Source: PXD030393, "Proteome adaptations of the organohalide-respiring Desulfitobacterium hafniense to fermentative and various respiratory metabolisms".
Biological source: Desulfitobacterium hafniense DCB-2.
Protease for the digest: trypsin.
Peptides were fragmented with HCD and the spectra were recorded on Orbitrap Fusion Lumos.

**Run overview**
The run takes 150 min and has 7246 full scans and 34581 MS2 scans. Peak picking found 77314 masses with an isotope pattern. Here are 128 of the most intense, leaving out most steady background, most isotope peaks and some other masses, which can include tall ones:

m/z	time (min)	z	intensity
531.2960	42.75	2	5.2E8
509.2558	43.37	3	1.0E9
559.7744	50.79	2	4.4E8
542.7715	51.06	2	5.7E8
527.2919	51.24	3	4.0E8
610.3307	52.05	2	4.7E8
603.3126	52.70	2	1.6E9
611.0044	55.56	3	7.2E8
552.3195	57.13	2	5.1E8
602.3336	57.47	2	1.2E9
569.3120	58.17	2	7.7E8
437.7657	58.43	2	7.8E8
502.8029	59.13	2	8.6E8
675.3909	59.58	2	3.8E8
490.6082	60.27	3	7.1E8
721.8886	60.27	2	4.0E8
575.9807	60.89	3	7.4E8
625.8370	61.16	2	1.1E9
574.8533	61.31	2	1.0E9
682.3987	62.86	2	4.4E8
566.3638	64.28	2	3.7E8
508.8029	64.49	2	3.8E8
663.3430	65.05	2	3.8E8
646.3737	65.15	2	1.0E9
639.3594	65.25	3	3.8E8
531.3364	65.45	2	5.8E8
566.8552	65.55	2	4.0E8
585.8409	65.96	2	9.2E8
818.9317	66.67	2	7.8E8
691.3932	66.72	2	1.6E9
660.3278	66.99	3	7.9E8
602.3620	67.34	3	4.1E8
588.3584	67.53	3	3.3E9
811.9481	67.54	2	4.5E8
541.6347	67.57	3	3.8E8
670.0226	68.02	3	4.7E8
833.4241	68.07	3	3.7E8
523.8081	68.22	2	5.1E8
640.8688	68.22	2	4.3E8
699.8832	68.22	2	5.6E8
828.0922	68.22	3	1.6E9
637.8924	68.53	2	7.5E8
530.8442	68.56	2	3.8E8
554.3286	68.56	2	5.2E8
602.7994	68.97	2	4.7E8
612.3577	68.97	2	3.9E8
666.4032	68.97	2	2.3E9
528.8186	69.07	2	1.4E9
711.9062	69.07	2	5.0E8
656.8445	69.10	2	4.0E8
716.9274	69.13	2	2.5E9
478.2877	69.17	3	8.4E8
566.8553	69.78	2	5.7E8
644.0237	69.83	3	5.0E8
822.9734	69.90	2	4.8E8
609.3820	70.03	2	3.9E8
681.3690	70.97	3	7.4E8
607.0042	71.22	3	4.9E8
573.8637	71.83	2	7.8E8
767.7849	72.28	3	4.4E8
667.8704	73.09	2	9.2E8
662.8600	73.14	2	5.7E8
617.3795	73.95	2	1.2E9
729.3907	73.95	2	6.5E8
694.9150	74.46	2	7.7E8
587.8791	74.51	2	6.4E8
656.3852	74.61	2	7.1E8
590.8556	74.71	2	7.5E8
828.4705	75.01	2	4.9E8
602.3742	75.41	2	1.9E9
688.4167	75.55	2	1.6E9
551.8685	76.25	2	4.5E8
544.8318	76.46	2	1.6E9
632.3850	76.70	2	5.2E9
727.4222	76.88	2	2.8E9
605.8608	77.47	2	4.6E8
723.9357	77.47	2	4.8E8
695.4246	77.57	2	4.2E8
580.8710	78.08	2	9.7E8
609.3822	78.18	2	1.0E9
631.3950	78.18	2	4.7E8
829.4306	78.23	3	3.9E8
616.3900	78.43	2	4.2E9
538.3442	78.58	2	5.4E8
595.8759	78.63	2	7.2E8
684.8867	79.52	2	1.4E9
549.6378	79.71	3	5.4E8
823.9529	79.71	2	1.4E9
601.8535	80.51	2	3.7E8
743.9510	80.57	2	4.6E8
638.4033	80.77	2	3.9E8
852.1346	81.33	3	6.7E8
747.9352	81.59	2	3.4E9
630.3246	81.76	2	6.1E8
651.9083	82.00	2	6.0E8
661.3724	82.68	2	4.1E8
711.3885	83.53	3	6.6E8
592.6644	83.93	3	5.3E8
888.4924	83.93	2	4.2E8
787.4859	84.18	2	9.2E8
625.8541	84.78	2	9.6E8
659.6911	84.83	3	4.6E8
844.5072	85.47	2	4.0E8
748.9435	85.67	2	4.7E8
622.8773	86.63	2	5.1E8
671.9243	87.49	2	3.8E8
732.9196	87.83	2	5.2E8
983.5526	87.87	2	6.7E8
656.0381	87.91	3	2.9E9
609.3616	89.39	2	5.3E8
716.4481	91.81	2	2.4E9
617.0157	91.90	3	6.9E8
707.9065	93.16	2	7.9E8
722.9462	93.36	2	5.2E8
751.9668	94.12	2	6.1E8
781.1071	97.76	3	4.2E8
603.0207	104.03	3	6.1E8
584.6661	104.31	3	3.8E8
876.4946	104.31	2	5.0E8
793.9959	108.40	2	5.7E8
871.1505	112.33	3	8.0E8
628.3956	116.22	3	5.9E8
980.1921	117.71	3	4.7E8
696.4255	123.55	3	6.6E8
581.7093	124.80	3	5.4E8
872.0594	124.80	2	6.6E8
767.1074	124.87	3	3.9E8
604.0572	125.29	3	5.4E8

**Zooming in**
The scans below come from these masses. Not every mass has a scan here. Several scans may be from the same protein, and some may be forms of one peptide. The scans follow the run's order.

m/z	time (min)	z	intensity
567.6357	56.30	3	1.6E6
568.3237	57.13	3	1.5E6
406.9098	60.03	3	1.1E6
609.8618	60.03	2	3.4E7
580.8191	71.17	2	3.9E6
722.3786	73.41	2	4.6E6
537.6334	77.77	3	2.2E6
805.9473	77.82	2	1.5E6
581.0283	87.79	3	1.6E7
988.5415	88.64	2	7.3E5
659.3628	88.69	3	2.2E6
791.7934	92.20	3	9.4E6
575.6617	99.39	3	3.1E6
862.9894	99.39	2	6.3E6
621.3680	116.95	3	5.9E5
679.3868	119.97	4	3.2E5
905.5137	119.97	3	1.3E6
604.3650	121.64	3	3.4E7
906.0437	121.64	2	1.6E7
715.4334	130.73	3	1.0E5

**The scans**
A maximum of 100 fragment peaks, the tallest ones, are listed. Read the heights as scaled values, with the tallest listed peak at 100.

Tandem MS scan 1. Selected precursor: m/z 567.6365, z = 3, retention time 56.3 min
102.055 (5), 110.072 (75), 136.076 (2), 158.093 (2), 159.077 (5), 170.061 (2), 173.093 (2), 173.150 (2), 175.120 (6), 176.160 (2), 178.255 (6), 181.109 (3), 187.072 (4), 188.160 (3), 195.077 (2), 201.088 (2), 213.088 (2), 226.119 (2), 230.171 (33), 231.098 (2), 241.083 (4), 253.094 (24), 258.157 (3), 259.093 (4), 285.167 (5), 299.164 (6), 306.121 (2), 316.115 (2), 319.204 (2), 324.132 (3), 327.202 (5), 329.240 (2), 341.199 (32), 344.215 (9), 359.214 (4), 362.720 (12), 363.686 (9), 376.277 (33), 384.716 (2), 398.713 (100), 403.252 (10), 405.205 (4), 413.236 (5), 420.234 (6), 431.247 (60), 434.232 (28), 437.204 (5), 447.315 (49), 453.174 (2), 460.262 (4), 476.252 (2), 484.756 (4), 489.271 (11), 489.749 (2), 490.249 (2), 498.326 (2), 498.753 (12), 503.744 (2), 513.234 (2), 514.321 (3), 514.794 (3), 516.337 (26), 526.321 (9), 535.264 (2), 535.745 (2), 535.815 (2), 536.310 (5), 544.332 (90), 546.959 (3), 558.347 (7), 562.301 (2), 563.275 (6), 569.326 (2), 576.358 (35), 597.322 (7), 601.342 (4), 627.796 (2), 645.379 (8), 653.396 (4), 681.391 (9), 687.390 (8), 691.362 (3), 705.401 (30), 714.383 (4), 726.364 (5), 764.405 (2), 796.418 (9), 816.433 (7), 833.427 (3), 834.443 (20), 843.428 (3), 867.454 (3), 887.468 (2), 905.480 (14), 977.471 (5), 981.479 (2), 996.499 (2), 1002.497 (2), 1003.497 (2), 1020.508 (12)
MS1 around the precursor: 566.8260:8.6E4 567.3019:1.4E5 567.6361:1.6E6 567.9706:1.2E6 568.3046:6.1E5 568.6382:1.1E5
Interpreted peaks: 376.277 (y1 +K[TMT6plex]); 447.315 (y2 +A); 576.358 (y3 +E); 705.401 (y4 +E); 834.443 (y5 +E); 905.480 (y6 +A); 1020.508 (y7 +D); 344.215 (b1 +[TMT6plex]-N); 431.247 (b2 +S); 544.332 (b3 +I); 681.391 (b4 +H); 341.199 (b4²⁺); 796.418 (b5 +D); 398.713 (b5²⁺); 867.454 (b6 +A); 434.232 (b6²⁺); 996.499 (b7 +E); 498.753 (b7²⁺); 563.275 (b8²⁺ +E); 627.796 (b9²⁺ +E); 558.347 (y3-H2O); 687.390 (y4-H2O); 816.433 (y5-H2O); 887.468 (y6-H2O); 1002.497 (y7-H2O); 413.236 (b2-H2O); 526.321 (b3-H2O); 489.749 (b7-H2O²⁺); 403.252 (a2); 516.337 (a3); 653.396 (a4); 159.077 (int. DA-CO); 173.093 (int. AE-CO); 187.072 (int. DA); 201.088 (int. AE); 231.098 (int. EE-CO); 241.083 (int. EE-H2O); 253.094 (int. HD); 259.093 (int. EE); 316.115 (int. DAE); 324.132 (int. HDA); 453.174 (int. HDAE); 102.055 (E immonium); 110.072 (H immonium); 230.171 (cleaved tag); 490.249 (b7-H2O²⁺ iso1); 1003.497 (y7-H2O iso1)
Leading candidate: [TMT6plex]-NSIHDAEEEAK[TMT6plex]
Reliability: 99%
Competing matches: none in contention

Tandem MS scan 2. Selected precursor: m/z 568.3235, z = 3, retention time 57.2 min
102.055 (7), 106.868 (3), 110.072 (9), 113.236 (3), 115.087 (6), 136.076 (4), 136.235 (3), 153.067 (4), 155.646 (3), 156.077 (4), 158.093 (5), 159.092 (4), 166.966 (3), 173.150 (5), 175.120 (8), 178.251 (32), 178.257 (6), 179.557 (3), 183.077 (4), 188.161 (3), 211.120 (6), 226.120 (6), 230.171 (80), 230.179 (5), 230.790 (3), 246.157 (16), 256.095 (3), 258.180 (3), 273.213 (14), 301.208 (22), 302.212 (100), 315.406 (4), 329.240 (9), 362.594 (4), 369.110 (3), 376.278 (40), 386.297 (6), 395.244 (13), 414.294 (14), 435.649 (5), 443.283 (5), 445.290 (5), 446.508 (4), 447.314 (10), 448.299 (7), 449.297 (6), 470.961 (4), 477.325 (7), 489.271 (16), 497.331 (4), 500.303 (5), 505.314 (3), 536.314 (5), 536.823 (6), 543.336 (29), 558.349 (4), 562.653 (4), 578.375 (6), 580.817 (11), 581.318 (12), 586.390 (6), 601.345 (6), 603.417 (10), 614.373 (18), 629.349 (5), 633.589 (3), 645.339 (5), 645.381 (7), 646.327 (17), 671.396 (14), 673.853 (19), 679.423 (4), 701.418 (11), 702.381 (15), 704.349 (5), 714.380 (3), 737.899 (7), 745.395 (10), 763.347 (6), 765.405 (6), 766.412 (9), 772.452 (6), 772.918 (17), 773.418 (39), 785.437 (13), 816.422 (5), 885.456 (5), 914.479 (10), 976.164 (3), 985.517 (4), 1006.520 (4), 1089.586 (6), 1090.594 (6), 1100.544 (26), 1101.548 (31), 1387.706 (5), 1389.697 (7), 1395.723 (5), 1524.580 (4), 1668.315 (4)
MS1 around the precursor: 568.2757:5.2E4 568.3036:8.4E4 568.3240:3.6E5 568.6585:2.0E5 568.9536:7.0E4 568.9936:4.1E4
Interpreted peaks: 376.278 (y1 +K[TMT6plex]); 603.417 (y3 +AR); 302.212 (y3²⁺); 395.244 (y5²⁺ +AD); 1089.586 (y8 +GNE); 580.817 (y9²⁺ +A); 645.339 (y10²⁺ +E); 301.208 (b1 +[TMT6plex]-A); 414.294 (b2 +L); 543.336 (b3 +E); 614.373 (b4 +A); 671.396 (b5 +G); 785.437 (b6 +N); 914.479 (b7 +E); 985.517 (b8 +A); 1100.544 (b9 +D); 258.180 (y2-NH3²⁺); 586.390 (y3-NH3); 701.418 (y4-NH3); 772.452 (y5-NH3); 273.213 (a1); 386.297 (a2); 562.653 (precursor-NH3³⁺); 102.055 (E immonium); 230.171 (cleaved tag); 581.318 (y9²⁺ iso1); 1090.594 (y8 iso1); 1101.548 (b9 iso1)
Leading candidate: [TMT6plex]-ALEAGNEADARK[TMT6plex]
Reliability: 99%
Competing matches: none in contention

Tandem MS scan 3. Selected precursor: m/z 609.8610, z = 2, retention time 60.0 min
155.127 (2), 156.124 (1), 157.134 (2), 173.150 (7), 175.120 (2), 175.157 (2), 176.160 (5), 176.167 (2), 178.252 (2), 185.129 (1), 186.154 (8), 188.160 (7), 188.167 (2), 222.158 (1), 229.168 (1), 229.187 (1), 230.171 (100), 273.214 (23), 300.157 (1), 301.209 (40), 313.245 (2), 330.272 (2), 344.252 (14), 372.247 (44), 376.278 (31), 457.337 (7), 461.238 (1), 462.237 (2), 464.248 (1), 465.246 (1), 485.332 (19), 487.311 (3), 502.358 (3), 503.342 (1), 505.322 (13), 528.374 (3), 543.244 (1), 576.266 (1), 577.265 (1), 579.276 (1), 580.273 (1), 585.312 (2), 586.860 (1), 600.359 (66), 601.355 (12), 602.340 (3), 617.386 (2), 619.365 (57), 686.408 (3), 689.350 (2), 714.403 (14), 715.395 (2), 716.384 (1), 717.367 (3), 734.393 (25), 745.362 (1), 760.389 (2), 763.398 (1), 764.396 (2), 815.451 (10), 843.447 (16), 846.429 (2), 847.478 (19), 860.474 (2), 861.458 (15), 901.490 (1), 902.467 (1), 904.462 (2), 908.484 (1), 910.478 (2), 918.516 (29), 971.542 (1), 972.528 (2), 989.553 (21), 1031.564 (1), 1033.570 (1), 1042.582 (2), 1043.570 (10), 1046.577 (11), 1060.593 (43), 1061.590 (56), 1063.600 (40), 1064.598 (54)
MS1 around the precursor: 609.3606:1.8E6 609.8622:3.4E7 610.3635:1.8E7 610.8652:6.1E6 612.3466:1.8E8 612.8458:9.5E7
Interpreted peaks: 376.278 (y1 +K[TMT6plex]); 505.322 (y2 +E); 619.365 (y3 +N); 734.393 (y4 +D); 847.478 (y5 +L); 918.516 (y6 +A); 301.209 (b1 +[TMT6plex]-A); 372.247 (b2 +A); 485.332 (b3 +L); 600.359 (b4 +D); 714.403 (b5 +N); 843.447 (b6 +E); 487.311 (y2-H2O); 602.340 (y3-NH3); 716.384 (y4-H2O); 717.367 (y4-NH3); 901.490 (y6-NH3); 273.214 (a1); 344.252 (a2); 457.337 (a3); 686.408 (a5); 815.451 (a6); 601.355 (precursor-NH3²⁺); 157.134 (int. AL-CO); 185.129 (int. AL); 300.157 (int. ALD); 230.171 (cleaved tag)
Leading candidate: [TMT6plex]-AALDNEK[TMT6plex]
Reliability: 99%
Competing matches: none in contention

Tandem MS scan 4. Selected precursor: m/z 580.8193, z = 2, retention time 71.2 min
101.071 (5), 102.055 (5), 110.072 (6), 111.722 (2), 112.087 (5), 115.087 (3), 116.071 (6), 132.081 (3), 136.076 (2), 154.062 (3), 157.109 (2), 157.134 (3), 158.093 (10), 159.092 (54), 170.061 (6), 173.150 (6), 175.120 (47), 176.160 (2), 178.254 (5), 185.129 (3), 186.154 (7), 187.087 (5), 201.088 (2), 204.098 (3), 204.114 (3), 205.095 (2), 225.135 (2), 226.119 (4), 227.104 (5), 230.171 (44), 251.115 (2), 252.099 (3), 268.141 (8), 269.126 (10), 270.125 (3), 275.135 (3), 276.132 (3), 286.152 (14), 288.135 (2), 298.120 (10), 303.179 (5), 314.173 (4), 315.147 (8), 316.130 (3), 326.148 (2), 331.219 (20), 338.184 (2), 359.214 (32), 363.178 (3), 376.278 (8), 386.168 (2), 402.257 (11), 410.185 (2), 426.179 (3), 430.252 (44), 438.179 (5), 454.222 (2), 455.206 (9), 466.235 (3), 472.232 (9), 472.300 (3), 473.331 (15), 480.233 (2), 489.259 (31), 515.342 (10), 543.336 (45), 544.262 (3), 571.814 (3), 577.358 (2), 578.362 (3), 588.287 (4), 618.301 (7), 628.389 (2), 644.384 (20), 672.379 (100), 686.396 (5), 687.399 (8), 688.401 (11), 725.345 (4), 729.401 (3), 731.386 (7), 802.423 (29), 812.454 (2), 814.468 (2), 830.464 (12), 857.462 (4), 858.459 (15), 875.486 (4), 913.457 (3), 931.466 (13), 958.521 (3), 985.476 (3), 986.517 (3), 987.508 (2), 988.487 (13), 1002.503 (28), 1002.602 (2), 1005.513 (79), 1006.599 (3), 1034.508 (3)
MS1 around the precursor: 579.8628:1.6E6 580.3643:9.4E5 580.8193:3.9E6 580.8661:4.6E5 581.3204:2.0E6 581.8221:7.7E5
Interpreted peaks: 175.120 (y1 +R); 303.179 (y2 +Q); 489.259 (y3 +W); 618.301 (y4 +E); 731.386 (y5 +L); 802.423 (y6 +A); 359.214 (b1 +[TMT6plex]-E); 430.252 (b2 +A); 543.336 (b3 +L); 672.379 (b4 +E); 858.459 (b5 +W); 986.517 (b6 +Q); 157.109 (y1-H2O); 158.093 (y1-NH3); 286.152 (y2-NH3); 472.232 (y3-NH3); 331.219 (a1); 402.257 (a2); 515.342 (a3); 644.384 (a4); 830.464 (a5); 958.521 (a6); 571.814 (precursor-H2O²⁺); 157.134 (int. AL-CO); 185.129 (int. AL); 288.135 (int. EW-CO); 298.120 (int. EW-H2O); 314.173 (int. ALE); 315.147 (int. WQ); 316.130 (int. EW); 101.071 (Q immonium); 102.055 (E immonium); 112.087 (R-NH3 immonium); 159.092 (W immonium); 230.171 (cleaved tag)
Leading candidate: [TMT6plex]-EALEWQR
Reliability: 99%
Competing matches: none in contention

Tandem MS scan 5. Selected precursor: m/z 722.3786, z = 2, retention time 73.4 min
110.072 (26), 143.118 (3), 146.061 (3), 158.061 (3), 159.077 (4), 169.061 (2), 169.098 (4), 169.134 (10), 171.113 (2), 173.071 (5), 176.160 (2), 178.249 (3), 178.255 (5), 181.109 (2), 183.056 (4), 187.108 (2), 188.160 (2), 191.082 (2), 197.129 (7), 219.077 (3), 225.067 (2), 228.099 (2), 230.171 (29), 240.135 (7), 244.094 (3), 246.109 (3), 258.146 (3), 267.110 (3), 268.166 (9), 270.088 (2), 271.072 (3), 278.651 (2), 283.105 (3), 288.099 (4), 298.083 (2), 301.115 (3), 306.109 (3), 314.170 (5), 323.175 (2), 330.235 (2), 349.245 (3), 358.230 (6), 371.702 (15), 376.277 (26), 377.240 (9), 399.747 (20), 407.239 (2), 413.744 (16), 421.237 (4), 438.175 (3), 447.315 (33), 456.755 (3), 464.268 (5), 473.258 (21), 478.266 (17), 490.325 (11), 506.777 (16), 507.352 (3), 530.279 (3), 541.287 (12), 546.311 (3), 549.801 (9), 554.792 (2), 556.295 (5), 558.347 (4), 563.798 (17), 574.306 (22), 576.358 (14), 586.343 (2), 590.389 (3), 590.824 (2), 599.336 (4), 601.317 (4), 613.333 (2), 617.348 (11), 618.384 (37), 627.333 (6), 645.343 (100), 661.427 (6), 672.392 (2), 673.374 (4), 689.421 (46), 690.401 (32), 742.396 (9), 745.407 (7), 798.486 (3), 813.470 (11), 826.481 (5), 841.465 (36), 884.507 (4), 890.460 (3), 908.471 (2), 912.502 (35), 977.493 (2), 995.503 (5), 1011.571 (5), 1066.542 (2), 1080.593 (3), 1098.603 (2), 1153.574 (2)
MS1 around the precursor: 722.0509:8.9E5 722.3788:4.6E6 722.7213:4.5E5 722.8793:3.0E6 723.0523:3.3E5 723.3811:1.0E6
Interpreted peaks: 377.240 (b1 +[TMT6plex]-F); 490.325 (b2 +L); 618.384 (b3 +Q); 689.421 (b4 +A); 826.481 (b5 +H); 413.744 (b5²⁺); 478.266 (b6²⁺ +E); 506.777 (b7²⁺ +G); 563.798 (b8²⁺ +N); 613.333 (b9²⁺ +V); 672.392 (b4-NH3); 554.792 (b8-H2O²⁺); 349.245 (a1); 590.389 (a3); 661.427 (a4); 798.486 (a5); 283.105 (int. EGN-H2O); 301.115 (int. EGN); 438.175 (int. HEGN); 110.072 (H immonium); 230.171 (cleaved tag)
Leading candidate: [TMT6plex]-FLQAHEGNVAE
Reliability: 99%
Competing matches: none in contention

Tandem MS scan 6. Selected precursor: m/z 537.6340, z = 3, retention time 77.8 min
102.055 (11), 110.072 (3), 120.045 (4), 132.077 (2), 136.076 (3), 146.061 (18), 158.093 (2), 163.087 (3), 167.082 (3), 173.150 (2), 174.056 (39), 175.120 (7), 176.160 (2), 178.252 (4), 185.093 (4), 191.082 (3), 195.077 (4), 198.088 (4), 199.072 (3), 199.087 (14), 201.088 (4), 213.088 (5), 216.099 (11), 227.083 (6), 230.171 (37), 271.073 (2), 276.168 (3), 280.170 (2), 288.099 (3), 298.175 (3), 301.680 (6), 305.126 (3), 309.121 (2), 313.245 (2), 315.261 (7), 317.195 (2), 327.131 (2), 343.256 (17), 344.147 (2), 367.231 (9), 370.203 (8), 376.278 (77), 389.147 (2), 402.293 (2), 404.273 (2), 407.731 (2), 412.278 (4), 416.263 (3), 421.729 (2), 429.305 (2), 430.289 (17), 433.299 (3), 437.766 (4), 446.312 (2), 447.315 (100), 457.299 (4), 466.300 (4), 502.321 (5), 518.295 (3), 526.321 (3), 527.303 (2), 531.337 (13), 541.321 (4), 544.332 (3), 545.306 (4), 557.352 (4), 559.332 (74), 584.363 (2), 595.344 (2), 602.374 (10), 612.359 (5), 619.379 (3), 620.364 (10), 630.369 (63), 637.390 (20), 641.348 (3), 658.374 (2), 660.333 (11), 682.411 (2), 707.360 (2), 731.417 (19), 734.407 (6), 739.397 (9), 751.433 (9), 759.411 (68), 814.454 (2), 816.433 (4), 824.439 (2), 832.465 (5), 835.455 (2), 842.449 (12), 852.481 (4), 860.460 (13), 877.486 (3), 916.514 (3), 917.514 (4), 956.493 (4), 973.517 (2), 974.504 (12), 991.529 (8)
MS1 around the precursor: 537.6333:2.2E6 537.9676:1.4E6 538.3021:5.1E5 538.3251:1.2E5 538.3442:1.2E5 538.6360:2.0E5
Interpreted peaks: 376.278 (y1 +K[TMT6plex]); 447.315 (y2 +A); 637.390 (y3 +W[Trp->Kynurenin]); 751.433 (y4 +N); 852.481 (y5 +T); 343.256 (b1 +[TMT6plex]-L); 430.289 (b2 +S); 559.332 (b3 +E); 630.369 (b4 +A); 759.411 (b5 +E); 860.460 (b6 +T); 974.504 (b7 +N); 429.305 (y2-H2O); 619.379 (y3-H2O); 620.364 (y3-NH3); 734.407 (y4-NH3); 835.455 (y5-NH3); 412.278 (b2-H2O); 541.321 (b3-H2O); 612.359 (b4-H2O); 842.449 (b6-H2O); 956.493 (b7-H2O); 315.261 (a1); 402.293 (a2); 531.337 (a3); 602.374 (a4); 731.417 (a5); 832.465 (a6); 198.088 (int. TN-H2O); 201.088 (int. EA); 216.099 (int. TN); 305.126 (int. NW[Trp->Kynurenin]); 102.055 (E immonium); 230.171 (cleaved tag)
Leading candidate: [TMT6plex]-LSEAETNW[Trp->Kynurenin]AK[TMT6plex]
Reliability: 90%
Competing matches: none in contention

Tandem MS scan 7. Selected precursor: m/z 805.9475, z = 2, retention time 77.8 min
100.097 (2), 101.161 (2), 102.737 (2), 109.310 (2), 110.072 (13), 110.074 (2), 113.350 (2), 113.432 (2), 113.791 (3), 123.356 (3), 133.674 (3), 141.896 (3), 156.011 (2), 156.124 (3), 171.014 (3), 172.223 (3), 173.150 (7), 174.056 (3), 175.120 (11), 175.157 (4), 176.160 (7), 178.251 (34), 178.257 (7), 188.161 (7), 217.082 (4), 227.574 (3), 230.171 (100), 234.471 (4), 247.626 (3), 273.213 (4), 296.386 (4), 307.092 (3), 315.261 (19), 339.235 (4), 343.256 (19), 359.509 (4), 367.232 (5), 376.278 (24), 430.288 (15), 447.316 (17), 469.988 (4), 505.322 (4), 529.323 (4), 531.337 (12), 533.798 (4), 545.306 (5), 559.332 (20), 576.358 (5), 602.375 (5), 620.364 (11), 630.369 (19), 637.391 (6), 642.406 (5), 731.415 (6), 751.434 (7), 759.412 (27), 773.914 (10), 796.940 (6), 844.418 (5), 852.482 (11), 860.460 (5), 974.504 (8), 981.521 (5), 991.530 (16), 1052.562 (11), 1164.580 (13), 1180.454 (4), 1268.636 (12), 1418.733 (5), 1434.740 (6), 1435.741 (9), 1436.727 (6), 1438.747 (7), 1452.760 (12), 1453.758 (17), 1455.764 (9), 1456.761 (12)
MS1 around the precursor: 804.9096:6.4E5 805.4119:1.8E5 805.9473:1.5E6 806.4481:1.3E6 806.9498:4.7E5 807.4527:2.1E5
Same neutral mass as scan 6, in a different charge state and at about the same time. Recurring here: scan 6's b5, b6, b7, y1, y2, y3, y4 and y5.
Interpreted peaks: 376.278 (y1 +K[TMT6plex]); 447.316 (y2 +A); 637.391 (y3 +W[Trp->Kynurenin]); 751.434 (y4 +N); 852.482 (y5 +T); 981.521 (y6 +E); 1052.562 (y7 +A); 1268.636 (y9 +SE); 343.256 (b1 +[TMT6plex]-L); 430.288 (b2 +S); 559.332 (b3 +E); 630.369 (b4 +A); 759.412 (b5 +E); 860.460 (b6 +T); 974.504 (b7 +N); 1164.580 (b8 +W[Trp->Kynurenin]); 620.364 (y3-NH3); 315.261 (a1); 531.337 (a3); 602.375 (a4); 731.415 (a5); 796.940 (precursor-H2O²⁺); 230.171 (cleaved tag)
Leading candidate: [TMT6plex]-LSEAETNW[Trp->Kynurenin]AK[TMT6plex]
Reliability: 90%
Competing matches: none in contention

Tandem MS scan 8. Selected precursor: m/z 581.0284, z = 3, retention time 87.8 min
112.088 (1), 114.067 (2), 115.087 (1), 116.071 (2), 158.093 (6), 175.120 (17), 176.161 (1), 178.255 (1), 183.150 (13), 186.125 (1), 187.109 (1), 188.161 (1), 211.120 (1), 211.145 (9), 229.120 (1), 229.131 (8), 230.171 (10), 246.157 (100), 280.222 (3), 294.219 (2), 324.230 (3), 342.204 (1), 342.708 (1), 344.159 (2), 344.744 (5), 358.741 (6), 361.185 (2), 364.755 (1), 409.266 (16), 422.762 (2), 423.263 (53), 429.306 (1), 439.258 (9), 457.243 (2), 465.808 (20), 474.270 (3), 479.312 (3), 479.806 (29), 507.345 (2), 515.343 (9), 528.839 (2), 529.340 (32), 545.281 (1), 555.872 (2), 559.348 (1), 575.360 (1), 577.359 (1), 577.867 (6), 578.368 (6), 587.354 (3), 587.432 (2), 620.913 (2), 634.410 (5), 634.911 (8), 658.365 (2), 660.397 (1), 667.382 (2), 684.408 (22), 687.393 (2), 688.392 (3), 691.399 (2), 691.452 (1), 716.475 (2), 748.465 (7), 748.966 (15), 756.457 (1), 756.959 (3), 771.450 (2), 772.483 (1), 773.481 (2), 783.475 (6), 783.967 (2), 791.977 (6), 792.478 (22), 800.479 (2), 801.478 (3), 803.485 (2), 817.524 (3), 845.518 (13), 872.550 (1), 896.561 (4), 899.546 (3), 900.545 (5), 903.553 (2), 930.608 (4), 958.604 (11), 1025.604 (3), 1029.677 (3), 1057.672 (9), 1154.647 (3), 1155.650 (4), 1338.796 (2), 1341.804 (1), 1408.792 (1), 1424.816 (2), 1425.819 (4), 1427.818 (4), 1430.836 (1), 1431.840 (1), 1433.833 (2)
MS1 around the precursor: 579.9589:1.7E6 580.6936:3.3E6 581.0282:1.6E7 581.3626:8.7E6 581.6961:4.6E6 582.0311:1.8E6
Interpreted peaks: 175.120 (y1 +R); 246.157 (y2 +A); 361.185 (y3 +D); 474.270 (y4 +L); 587.354 (y5 +I); 684.408 (y6 +P); 342.708 (y6²⁺); 783.475 (y7 +V); 896.561 (y8 +I); 1025.604 (y9 +E); 1154.647 (y10 +E); 587.432 (b1 +[TMT6plex]-K[TMT6plex]); 294.219 (b1²⁺); 716.475 (b2 +E); 358.741 (b2²⁺); 845.518 (b3 +E); 423.263 (b3²⁺); 958.604 (b4 +I); 479.806 (b4²⁺); 1057.672 (b5 +V); 529.340 (b5²⁺); 577.867 (b6²⁺ +P); 634.410 (b7²⁺ +I); 748.465 (b9²⁺ +LD); 158.093 (y1-NH3); 229.131 (y2-NH3); 344.159 (y3-NH3); 457.243 (y4-NH3); 667.382 (y6-NH3); 817.524 (a3); 930.608 (a4); 1029.677 (a5); 183.150 (int. PI-CO); 211.145 (int. PI); 229.120 (int. LD); 324.230 (int. PIL); 342.204 (int. EIV); 439.258 (int. EIVP); 112.088 (R-NH3 immonium); 230.171 (cleaved tag); 578.368 (b6²⁺ iso1); 634.911 (b7²⁺ iso1); 1155.650 (y10 iso1)
Leading candidate: [TMT6plex]-K[TMT6plex]EEIVPILDAR
Reliability: 99%
Competing matches: none in contention

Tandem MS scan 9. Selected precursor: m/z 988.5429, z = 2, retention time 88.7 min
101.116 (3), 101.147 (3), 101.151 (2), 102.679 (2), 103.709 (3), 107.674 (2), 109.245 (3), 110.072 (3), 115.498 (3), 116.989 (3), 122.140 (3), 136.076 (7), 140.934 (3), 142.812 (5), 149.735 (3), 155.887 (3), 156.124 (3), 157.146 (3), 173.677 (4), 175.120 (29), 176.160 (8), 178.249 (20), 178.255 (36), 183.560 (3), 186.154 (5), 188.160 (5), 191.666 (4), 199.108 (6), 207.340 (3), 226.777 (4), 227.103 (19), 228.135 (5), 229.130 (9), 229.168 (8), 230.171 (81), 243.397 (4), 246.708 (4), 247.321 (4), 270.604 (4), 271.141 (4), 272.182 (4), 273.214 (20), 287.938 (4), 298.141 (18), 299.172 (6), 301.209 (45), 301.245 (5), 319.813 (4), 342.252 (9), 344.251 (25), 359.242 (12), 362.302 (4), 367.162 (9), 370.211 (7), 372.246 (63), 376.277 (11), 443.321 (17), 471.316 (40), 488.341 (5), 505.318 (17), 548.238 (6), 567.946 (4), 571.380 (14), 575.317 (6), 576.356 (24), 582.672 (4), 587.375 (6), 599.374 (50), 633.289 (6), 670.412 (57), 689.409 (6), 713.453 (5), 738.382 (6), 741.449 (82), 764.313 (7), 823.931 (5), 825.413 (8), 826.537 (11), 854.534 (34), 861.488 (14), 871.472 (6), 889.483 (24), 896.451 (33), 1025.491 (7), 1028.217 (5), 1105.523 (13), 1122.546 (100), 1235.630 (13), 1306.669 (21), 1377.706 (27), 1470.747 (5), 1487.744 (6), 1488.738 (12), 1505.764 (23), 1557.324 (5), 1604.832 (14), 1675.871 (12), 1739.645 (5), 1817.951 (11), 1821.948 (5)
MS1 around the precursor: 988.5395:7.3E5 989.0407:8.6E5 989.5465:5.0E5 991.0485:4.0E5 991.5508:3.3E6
Interpreted peaks: 175.120 (y1 +R); 359.242 (y3 +LA); 575.317 (y5 +SE); 738.382 (y6 +Y); 825.413 (y7 +S); 896.451 (y8 +A); 1025.491 (y9 +E); 1122.546 (y10 +P); 1235.630 (y11 +I); 1306.669 (y12 +A); 1377.706 (y13 +A); 1505.764 (y14 +Q); 1604.832 (y15 +V); 1675.871 (y16 +A); 301.209 (b1 +[TMT6plex]-A); 372.246 (b2 +A); 471.316 (b3 +V); 599.374 (b4 +Q); 670.412 (b5 +A); 741.449 (b6 +A); 854.534 (b7 +I); 229.130 (y2-NH3); 1105.523 (y10-NH3); 1487.744 (y14-H2O); 1488.738 (y14-NH3); 273.214 (a1); 344.251 (a2); 443.321 (a3); 571.380 (a4); 713.453 (a6); 826.537 (a7); 199.108 (int. PE-CO); 227.103 (int. PE); 228.135 (int. VQ); 271.141 (int. QAA); 298.141 (int. PEA); 299.172 (int. AVQ); 370.211 (int. AVQA); 548.238 (int. PEASY); 136.076 (Y immonium); 230.171 (cleaved tag)
Leading candidate: [TMT6plex]-AAVQAAIPEASYSELAR
Reliability: 99%
Competing matches: none in contention

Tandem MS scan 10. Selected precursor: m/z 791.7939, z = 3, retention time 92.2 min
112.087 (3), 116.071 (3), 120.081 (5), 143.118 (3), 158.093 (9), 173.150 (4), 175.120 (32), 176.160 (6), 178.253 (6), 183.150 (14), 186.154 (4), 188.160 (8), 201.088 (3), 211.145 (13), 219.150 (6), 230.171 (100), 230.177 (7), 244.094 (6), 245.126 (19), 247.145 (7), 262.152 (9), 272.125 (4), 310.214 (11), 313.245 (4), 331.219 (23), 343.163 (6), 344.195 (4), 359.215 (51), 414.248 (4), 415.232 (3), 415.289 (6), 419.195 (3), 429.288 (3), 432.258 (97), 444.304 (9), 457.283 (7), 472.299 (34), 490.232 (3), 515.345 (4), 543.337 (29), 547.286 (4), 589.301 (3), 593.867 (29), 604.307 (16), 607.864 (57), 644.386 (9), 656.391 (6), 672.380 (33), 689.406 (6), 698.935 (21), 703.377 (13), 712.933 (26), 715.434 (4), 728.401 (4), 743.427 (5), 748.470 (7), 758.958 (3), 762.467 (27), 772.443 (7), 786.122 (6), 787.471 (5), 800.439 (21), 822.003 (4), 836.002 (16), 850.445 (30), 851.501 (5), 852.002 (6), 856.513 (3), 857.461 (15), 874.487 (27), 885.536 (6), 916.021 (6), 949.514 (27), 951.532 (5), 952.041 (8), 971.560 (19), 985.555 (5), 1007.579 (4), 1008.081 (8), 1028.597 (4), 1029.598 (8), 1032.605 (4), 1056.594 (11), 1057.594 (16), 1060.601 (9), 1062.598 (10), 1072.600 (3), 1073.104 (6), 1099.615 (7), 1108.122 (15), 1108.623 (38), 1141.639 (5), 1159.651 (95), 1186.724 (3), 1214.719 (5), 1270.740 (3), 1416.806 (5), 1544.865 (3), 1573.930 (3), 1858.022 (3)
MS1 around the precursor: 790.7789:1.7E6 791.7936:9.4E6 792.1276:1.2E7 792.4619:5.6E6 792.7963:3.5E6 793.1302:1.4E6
Interpreted peaks: 175.120 (y1 +R); 262.152 (y2 +S); 432.258 (y4 +AV); 547.286 (y5 +D); 604.307 (y6 +G); 703.377 (y7 +V); 850.445 (y8 +F); 949.514 (y9 +V); 1062.598 (y10 +I); 1159.651 (y11 +P); 758.958 (y12²⁺ +K[TMT6plex]); 1573.930 (y13 +G); 787.471 (y13²⁺); 851.501 (y14²⁺ +Q); 916.021 (y15²⁺ +E); 951.532 (y16²⁺ +A); 1008.081 (y17²⁺ +L); 359.215 (b1 +[TMT6plex]-E); 472.299 (b2 +L); 543.337 (b3 +A); 672.380 (b4 +E); 800.439 (b5 +Q); 857.461 (b6 +G); 1214.719 (b7 +K[TMT6plex]); 607.864 (b7²⁺); 656.391 (b8²⁺ +P); 712.933 (b9²⁺ +I); 762.467 (b10²⁺ +V); 836.002 (b11²⁺ +F); 885.536 (b12²⁺ +V); 971.560 (b14²⁺ +GD); 158.093 (y1-NH3); 245.126 (y2-NH3); 344.195 (y3-NH3); 414.248 (y4-H2O); 415.232 (y4-NH3); 1141.639 (y11-H2O); 331.219 (a1); 444.304 (a2); 515.345 (a3); 644.386 (a4); 772.443 (a5); 1186.724 (a7); 786.122 (precursor-NH3³⁺); 183.150 (int. PI-CO); 201.088 (int. AE); 211.145 (int. PI); 219.150 (int. VF-CO); 244.094 (int. GDA); 247.145 (int. VF); 272.125 (int. VGD); 310.214 (int. PIV); 343.163 (int. VGDA); 415.289 (int. GK[TMT6plex]); 419.195 (int. FVGD); 457.283 (int. PIVF); 112.087 (R-NH3 immonium); 120.081 (F immonium); 230.171 (cleaved tag); 852.002 (y14²⁺ iso1); 952.041 (y16²⁺ iso1)
Leading candidate: [TMT6plex]-ELAEQGK[TMT6plex]PIVFVGDAVSR
Reliability: 99%
Competing matches: none in contention

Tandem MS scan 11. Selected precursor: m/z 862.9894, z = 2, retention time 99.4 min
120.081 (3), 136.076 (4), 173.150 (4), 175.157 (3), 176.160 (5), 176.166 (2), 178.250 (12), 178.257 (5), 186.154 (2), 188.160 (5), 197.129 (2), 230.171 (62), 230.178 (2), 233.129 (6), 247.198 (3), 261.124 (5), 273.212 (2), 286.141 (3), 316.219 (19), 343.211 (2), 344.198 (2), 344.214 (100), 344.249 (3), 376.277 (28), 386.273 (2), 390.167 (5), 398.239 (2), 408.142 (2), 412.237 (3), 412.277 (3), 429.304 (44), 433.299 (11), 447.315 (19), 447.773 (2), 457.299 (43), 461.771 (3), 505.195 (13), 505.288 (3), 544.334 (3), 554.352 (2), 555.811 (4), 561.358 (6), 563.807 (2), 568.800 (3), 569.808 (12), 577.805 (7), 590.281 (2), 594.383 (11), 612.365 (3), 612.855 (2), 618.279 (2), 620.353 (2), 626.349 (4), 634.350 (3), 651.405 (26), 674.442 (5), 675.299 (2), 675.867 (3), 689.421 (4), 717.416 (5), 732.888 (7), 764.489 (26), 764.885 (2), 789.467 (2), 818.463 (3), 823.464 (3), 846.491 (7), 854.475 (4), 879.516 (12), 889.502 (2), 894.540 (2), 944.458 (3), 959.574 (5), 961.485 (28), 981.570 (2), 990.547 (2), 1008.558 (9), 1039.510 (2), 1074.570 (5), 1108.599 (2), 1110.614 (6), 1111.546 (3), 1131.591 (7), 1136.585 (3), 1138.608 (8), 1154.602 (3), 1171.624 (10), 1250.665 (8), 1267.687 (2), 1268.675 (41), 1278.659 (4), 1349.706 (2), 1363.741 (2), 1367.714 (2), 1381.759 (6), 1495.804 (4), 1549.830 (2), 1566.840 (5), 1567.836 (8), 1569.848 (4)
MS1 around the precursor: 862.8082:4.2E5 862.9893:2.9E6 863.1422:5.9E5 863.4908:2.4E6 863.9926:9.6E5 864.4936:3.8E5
Interpreted peaks: 376.277 (y1 +K[TMT6plex]); 447.315 (y2 +A); 594.383 (y3 +F); 651.405 (y4 +G); 764.489 (y5 +L); 879.516 (y6 +D); 1008.558 (y7 +E); 1171.624 (y8 +Y); 1268.675 (y9 +P); 1381.759 (y10 +L); 344.214 (b1 +[TMT6plex]-N); 457.299 (b2 +L); 554.352 (b3 +P); 717.416 (b4 +Y); 961.485 (b6 +ED); 1074.570 (b7 +L); 1131.591 (b8 +G); 1278.659 (b9 +F); 1349.706 (b10 +A); 990.547 (y7-H2O); 1154.602 (y8-NH3); 577.805 (y8-NH3²⁺); 1250.665 (y9-H2O); 1363.741 (y10-H2O); 944.458 (b6-NH3); 316.219 (a1); 429.304 (a2); 689.421 (a4); 854.475 (precursor-NH3²⁺); 233.129 (int. PY-CO); 261.124 (int. PY); 286.141 (int. DLG); 390.167 (int. PYE); 408.142 (int. YED); 505.195 (int. PYED); 618.279 (int. PYEDL); 675.299 (int. PYEDLG); 120.081 (F immonium); 136.076 (Y immonium); 230.171 (cleaved tag)
Leading candidate: [TMT6plex]-NLPYEDLGFAK[TMT6plex]
Reliability: 99%
Competing matches: none in contention

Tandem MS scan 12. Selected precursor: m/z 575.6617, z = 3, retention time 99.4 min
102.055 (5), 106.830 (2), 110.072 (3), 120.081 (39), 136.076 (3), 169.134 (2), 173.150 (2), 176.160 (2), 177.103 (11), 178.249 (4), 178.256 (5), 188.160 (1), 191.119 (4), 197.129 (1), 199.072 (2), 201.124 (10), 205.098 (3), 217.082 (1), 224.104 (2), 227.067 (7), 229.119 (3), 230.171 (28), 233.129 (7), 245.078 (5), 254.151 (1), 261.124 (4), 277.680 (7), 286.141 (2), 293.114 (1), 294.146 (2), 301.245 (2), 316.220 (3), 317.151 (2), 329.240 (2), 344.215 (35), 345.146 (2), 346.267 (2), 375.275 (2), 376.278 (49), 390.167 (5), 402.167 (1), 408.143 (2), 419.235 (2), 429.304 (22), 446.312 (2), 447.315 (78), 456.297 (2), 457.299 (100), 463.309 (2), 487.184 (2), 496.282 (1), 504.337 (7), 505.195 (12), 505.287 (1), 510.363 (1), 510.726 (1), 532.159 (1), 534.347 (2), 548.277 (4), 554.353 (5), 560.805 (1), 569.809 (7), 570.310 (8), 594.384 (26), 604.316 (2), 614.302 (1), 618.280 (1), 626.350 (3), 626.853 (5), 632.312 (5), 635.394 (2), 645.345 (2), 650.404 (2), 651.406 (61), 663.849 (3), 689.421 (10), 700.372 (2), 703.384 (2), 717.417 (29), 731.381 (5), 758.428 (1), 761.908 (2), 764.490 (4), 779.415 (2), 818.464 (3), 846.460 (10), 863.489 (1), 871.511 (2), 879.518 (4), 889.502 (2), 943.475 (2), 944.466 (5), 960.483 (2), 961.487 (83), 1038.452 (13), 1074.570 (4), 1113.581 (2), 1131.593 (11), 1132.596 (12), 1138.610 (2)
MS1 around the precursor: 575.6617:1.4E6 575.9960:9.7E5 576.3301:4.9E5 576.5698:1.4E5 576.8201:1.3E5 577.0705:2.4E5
The same neutral mass as scan 11, in a different charge state and at about the same time. Recurring here: that scan's b7, b8, y1, y2, y3, y4, y5 and y6.
Interpreted peaks: 376.278 (y1 +K[TMT6plex]); 447.315 (y2 +A); 594.384 (y3 +F); 651.406 (y4 +G); 764.490 (y5 +L); 879.518 (y6 +D); 344.215 (b1 +[TMT6plex]-N); 457.299 (b2 +L); 554.353 (b3 +P); 717.417 (b4 +Y); 846.460 (b5 +E); 961.487 (b6 +D); 1074.570 (b7 +L); 1131.593 (b8 +G); 943.475 (b6-H2O); 944.466 (b6-NH3); 1113.581 (b8-H2O); 316.220 (a1); 429.304 (a2); 689.421 (a4); 818.464 (a5); 177.103 (int. GF-CO); 201.124 (int. DL-CO); 205.098 (int. GF); 217.082 (int. ED-CO); 227.067 (int. ED-H2O); 229.119 (int. DL); 233.129 (int. PY-CO); 245.078 (int. ED); 261.124 (int. PY); 286.141 (int. DLG); 293.114 (int. YE); 390.167 (int. PYE); 408.143 (int. YED); 505.195 (int. PYED); 618.280 (int. PYEDL); 102.055 (E immonium); 120.081 (F immonium); 136.076 (Y immonium); 230.171 (cleaved tag); 1132.596 (b8 iso1)
Leading candidate: [TMT6plex]-NLPYEDLGFAK[TMT6plex]
Reliability: 99%
Competing matches: none in contention

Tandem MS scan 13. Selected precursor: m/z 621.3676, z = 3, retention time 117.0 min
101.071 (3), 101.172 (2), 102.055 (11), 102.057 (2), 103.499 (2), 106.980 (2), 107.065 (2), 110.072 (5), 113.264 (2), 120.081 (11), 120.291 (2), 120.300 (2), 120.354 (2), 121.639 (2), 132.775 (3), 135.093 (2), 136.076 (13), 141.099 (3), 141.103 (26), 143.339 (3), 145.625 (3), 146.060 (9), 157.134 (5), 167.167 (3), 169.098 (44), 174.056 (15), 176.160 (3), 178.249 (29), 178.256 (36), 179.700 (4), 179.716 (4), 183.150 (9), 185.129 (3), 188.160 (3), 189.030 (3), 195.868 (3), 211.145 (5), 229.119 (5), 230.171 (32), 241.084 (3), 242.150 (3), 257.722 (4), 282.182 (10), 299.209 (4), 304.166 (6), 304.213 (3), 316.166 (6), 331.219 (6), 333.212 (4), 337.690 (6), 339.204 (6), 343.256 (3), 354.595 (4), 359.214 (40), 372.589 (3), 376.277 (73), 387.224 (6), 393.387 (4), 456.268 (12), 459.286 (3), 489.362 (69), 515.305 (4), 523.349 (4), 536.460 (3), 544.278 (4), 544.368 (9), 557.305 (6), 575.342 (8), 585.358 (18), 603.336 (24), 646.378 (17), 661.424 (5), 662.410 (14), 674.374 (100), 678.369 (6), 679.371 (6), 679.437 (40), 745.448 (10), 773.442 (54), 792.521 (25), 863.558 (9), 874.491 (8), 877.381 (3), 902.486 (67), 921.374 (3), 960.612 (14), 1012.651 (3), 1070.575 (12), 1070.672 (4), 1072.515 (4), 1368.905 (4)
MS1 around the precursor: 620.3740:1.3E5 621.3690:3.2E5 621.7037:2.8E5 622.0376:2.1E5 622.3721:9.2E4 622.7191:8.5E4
Interpreted peaks: 376.277 (y1 +K[TMT6plex]); 489.362 (y2 +L); 679.437 (y3 +W[Trp->Kynurenin]); 792.521 (y4 +L); 863.558 (y5 +A); 960.612 (y6 +P); 359.214 (b1 +[TMT6plex]-E); 456.268 (b2 +P); 603.336 (b3 +F); 674.374 (b4 +A); 773.442 (b5 +V); 902.486 (b6 +E); 1070.575 (b8 +PA); 661.424 (y3-H2O); 662.410 (y3-NH3); 331.219 (a1); 575.342 (a3); 646.378 (a4); 745.448 (a5); 874.491 (a6); 141.103 (int. PA-CO); 157.134 (int. AL-CO); 169.098 (int. PA); 185.129 (int. AL); 229.119 (int. VE); 282.182 (int. PAL); 304.166 (int. LW[Trp->Kynurenin]); 316.166 (int. PFA); 544.278 (int. PFAVE); 102.055 (E immonium); 120.081 (F immonium); 230.171 (cleaved tag)
Leading candidate: [TMT6plex]-EPFAVEPALW[Trp->Kynurenin]LK[TMT6plex]
Reliability: 90%
Competing matches: none in contention

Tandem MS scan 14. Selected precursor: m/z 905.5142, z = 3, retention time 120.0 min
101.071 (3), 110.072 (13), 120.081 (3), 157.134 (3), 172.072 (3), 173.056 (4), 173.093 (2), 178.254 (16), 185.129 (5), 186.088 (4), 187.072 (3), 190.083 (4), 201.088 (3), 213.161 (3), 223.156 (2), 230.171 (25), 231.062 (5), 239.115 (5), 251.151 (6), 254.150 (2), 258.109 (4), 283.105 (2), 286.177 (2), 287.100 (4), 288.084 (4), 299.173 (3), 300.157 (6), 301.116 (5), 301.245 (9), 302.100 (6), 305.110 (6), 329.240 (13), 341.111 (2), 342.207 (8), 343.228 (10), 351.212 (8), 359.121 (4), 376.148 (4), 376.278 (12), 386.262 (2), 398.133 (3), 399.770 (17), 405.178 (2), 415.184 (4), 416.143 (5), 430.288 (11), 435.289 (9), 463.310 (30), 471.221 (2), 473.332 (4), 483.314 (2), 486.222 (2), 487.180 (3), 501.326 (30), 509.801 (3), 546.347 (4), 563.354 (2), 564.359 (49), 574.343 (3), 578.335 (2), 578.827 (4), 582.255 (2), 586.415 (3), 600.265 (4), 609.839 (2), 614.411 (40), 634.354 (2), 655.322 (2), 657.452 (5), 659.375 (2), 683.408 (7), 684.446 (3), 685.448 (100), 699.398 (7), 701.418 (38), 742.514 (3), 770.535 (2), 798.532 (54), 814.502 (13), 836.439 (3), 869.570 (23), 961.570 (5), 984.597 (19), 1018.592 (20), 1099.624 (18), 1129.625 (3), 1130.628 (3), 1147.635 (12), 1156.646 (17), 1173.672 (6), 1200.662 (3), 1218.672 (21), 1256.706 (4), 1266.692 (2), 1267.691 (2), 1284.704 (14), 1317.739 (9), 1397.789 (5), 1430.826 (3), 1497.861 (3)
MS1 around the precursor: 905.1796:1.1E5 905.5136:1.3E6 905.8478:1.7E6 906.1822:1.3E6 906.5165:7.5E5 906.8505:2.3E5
Interpreted peaks: 376.278 (y1 +K[TMT6plex]); 463.310 (y2 +S); 564.359 (y3 +T); 701.418 (y4 +H); 351.212 (y4²⁺); 814.502 (y5 +L); 961.570 (y6 +F); 1018.592 (y7 +G); 509.801 (y7²⁺); 1147.635 (y8 +E); 1218.672 (y9 +A); 609.839 (y9²⁺); 1317.739 (y10 +V); 659.375 (y10²⁺); 1430.826 (y11 +L); 329.240 (b1 +[TMT6plex]-V); 430.288 (b2 +T); 501.326 (b3 +A); 614.411 (b4 +L); 685.448 (b5 +A); 798.532 (b6 +L); 869.570 (b7 +A); 984.597 (b8 +D); 1099.624 (b9 +D); 1156.646 (b10 +G); 1284.704 (b11 +Q); 1397.789 (b12 +L); 223.156 (y2-H2O²⁺); 546.347 (y3-H2O); 683.408 (y4-H2O); 342.207 (y4-H2O²⁺); 1129.625 (y8-H2O); 1200.662 (y9-H2O); 483.314 (b3-H2O); 1266.692 (b11-H2O); 301.245 (a1); 473.332 (a3); 586.415 (a4); 657.452 (a5); 770.535 (a6); 1256.706 (a11); 157.134 (int. AL-CO); 173.056 (int. DG); 173.093 (int. TA); 185.129 (int. AL); 186.088 (int. GQ); 187.072 (int. AD); 201.088 (int. AE); 213.161 (int. LV); 231.062 (int. DD); 239.115 (int. HT); 251.151 (int. LH); 258.109 (int. AEG); 286.177 (int. TAL); 288.084 (int. DDG); 299.173 (int. GQL); 300.157 (int. LAD); 301.116 (int. DGQ); 302.100 (int. ADD); 359.121 (int. ADDG); 405.178 (int. AEGF); 415.184 (int. LADD); 416.143 (int. DDGQ); 101.071 (Q immonium); 110.072 (H immonium); 120.081 (F immonium); 230.171 (cleaved tag); 1130.628 (y8-H2O iso1); 1267.691 (b11-H2O iso1)
Leading candidate: [TMT6plex]-VTALALADDGQLVAEGFLHTSK[TMT6plex]
Reliability: 99%
Competing matches: none in contention

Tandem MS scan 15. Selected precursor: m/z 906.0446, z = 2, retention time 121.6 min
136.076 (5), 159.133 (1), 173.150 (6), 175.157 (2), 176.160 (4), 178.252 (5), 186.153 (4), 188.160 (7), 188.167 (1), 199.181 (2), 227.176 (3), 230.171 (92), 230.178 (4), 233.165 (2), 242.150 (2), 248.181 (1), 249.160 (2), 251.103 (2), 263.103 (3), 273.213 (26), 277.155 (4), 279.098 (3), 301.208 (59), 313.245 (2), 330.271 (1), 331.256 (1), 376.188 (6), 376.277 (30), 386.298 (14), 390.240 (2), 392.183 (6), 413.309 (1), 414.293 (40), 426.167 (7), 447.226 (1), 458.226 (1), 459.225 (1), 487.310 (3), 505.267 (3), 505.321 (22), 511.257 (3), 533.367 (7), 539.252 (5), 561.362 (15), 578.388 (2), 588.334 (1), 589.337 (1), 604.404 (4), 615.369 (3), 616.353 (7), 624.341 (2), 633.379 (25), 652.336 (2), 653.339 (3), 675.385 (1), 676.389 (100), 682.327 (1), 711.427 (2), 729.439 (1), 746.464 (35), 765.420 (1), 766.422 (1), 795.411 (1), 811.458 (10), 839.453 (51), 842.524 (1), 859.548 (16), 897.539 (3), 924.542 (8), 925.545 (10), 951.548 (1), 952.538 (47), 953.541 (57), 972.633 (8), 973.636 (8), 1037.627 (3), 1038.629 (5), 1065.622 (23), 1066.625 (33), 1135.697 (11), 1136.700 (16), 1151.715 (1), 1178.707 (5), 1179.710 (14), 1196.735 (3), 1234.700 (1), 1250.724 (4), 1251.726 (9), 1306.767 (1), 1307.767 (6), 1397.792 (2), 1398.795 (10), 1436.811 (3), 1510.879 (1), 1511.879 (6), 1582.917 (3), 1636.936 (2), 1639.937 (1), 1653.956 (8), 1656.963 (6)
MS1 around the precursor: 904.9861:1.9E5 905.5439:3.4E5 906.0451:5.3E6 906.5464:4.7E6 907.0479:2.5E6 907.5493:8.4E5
Interpreted peaks: 376.277 (y1 +K[TMT6plex]); 505.321 (y2 +E); 633.379 (y3 +Q); 746.464 (y4 +L); 859.548 (y5 +I); 972.633 (y6 +L); 1135.697 (y7 +Y); 1250.724 (y8 +D); 1397.792 (y9 +F); 1510.879 (y10 +L); 301.208 (b1 +[TMT6plex]-A); 414.293 (b2 +L); 561.362 (b3 +F); 676.389 (b4 +D); 839.453 (b5 +Y); 952.538 (b6 +L); 1065.622 (b7 +I); 1178.707 (b8 +L); 1306.767 (b9 +Q); 487.310 (y2-H2O); 615.369 (y3-H2O); 616.353 (y3-NH3); 729.439 (y4-NH3); 842.524 (y5-NH3); 273.213 (a1); 386.298 (a2); 533.367 (a3); 811.458 (a5); 924.542 (a6); 1037.627 (a7); 199.181 (int. LI-CO); 227.176 (int. LI); 242.150 (int. LQ); 249.160 (int. YL-CO); 251.103 (int. DY-CO); 263.103 (int. FD); 277.155 (int. YL); 279.098 (int. DY); 376.188 (int. LFD); 390.240 (int. YLI); 392.183 (int. DYL); 426.167 (int. FDY); 505.267 (int. DYLI); 539.252 (int. LFDY); 136.076 (Y immonium); 230.171 (cleaved tag); 973.636 (y6 iso1)
Leading candidate: [TMT6plex]-ALFDYLILQEK[TMT6plex]
Reliability: 99%
Competing matches: none in contention

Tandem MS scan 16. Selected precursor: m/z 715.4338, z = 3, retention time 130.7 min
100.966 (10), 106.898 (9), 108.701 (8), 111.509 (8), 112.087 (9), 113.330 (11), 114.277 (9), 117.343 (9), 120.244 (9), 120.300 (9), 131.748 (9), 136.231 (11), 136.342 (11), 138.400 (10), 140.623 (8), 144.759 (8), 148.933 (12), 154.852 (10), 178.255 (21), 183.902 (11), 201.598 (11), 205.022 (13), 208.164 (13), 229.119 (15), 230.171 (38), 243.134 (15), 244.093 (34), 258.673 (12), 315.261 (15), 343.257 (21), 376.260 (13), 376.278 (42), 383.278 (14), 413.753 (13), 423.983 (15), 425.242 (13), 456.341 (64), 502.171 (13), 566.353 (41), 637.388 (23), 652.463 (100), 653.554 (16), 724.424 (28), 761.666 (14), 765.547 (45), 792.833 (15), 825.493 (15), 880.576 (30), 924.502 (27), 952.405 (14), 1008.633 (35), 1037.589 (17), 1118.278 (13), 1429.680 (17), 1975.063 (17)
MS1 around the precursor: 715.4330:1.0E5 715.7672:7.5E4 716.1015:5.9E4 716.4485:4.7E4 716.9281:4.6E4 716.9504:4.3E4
Interpreted peaks: 376.278 (y1 +K[TMT6plex]); 566.353 (y2 +W[Trp->Kynurenin]); 637.388 (y3 +A); 724.424 (y4 +S); 924.502 (y6 +EA); 1037.589 (y7 +L); 343.257 (b1 +[TMT6plex]-L); 456.341 (b2 +I); 652.463 (b4 +PV); 765.547 (b5 +L); 880.576 (b6 +D); 1008.633 (b7 +Q); 315.261 (a1); 229.119 (int. LD); 243.134 (int. LE); 244.093 (int. DQ); 425.242 (int. PVLD); 230.171 (cleaved tag)
Leading candidate: [TMT6plex]-LIPVLDQVLEASAW[Trp->Kynurenin]K[TMT6plex]
Reliability: 90%
Competing matches: none in contention

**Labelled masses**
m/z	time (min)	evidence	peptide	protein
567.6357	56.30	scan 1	[TMT6plex]-NSIHDAEEEAK[TMT6plex]	Cd(2+)-exporting ATPase (B8FYA3)
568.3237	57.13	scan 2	[TMT6plex]-ALEAGNEADARK[TMT6plex]	Phage shock protein A, PspA (B8G037)
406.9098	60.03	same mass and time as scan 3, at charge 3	[TMT6plex]-AALDNEK[TMT6plex]	Rubrerythrin (B8FTA1)
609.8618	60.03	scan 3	[TMT6plex]-AALDNEK[TMT6plex]	Rubrerythrin (B8FTA1)
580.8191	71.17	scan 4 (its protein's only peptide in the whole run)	[TMT6plex]-EALEWQR	TRAP dicarboxylate transporter, DctP subunit (B8G1R2) (rests on one peptide)
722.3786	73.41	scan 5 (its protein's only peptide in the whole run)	[TMT6plex]-FLQAHEGNVAE	Cobalamin B12-binding domain protein (B8FZI0) (rests on one peptide)
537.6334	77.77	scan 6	[TMT6plex]-LSEAETNW[Trp->Kynurenin]AK[TMT6plex]	Peptidase M22 glycoprotease (B8G2C9)
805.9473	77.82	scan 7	[TMT6plex]-LSEAETNW[Trp->Kynurenin]AK[TMT6plex]	Peptidase M22 glycoprotease (B8G2C9)
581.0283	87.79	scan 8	[TMT6plex]-K[TMT6plex]EEIVPILDAR	Peptidase M22 glycoprotease (B8G2C9)
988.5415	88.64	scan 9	[TMT6plex]-AAVQAAIPEASYSELAR	1-(5-phosphoribosyl)-5-amino-4-imidazole-carboxylate (AIR) carboxylase (B8FYL2)
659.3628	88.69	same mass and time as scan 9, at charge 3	[TMT6plex]-AAVQAAIPEASYSELAR	1-(5-phosphoribosyl)-5-amino-4-imidazole-carboxylate (AIR) carboxylase (B8FYL2)
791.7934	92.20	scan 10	[TMT6plex]-ELAEQGK[TMT6plex]PIVFVGDAVSR	Peptidase M22 glycoprotease (B8G2C9)
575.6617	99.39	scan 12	[TMT6plex]-NLPYEDLGFAK[TMT6plex]	1-(5-phosphoribosyl)-5-amino-4-imidazole-carboxylate (AIR) carboxylase (B8FYL2)
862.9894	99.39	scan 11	[TMT6plex]-NLPYEDLGFAK[TMT6plex]	1-(5-phosphoribosyl)-5-amino-4-imidazole-carboxylate (AIR) carboxylase (B8FYL2)
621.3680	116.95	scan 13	[TMT6plex]-EPFAVEPALW[Trp->Kynurenin]LK[TMT6plex]	Peptidase M22 glycoprotease (B8G2C9)
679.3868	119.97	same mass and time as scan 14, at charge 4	[TMT6plex]-VTALALADDGQLVAEGFLHTSK[TMT6plex]	Peptidase M22 glycoprotease (B8G2C9)
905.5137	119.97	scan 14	[TMT6plex]-VTALALADDGQLVAEGFLHTSK[TMT6plex]	Peptidase M22 glycoprotease (B8G2C9)
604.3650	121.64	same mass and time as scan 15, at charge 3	[TMT6plex]-ALFDYLILQEK[TMT6plex]	Rubrerythrin (B8FTA1)
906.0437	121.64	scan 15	[TMT6plex]-ALFDYLILQEK[TMT6plex]	Rubrerythrin (B8FTA1)
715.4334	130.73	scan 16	[TMT6plex]-LIPVLDQVLEASAW[Trp->Kynurenin]K[TMT6plex]	Peptidase M22 glycoprotease (B8G2C9)

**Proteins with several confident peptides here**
- Scans 3 and 15: 2 peptides of Rubrerythrin (Dhaf_2304, B8FTA1). These scans cover residues 94-100 and 120-130 of its 161 residues.
- Scans 6, 7, 8, 10, 13, 14 and 16: 6 peptides of Peptidase M22 glycoprotease (Dhaf_1391, B8G2C9). These scans cover residues 12-33, 39-53, 107-117, 140-169 and 221-230 of its 238 residues.
- Scans 9, 11 and 12: 2 peptides of 1-(5-phosphoribosyl)-5-amino-4-imidazole-carboxylate (AIR) carboxylase (Dhaf_2912, B8FYL2). These scans cover residues 29-39 and 89-105 of its 253 residues.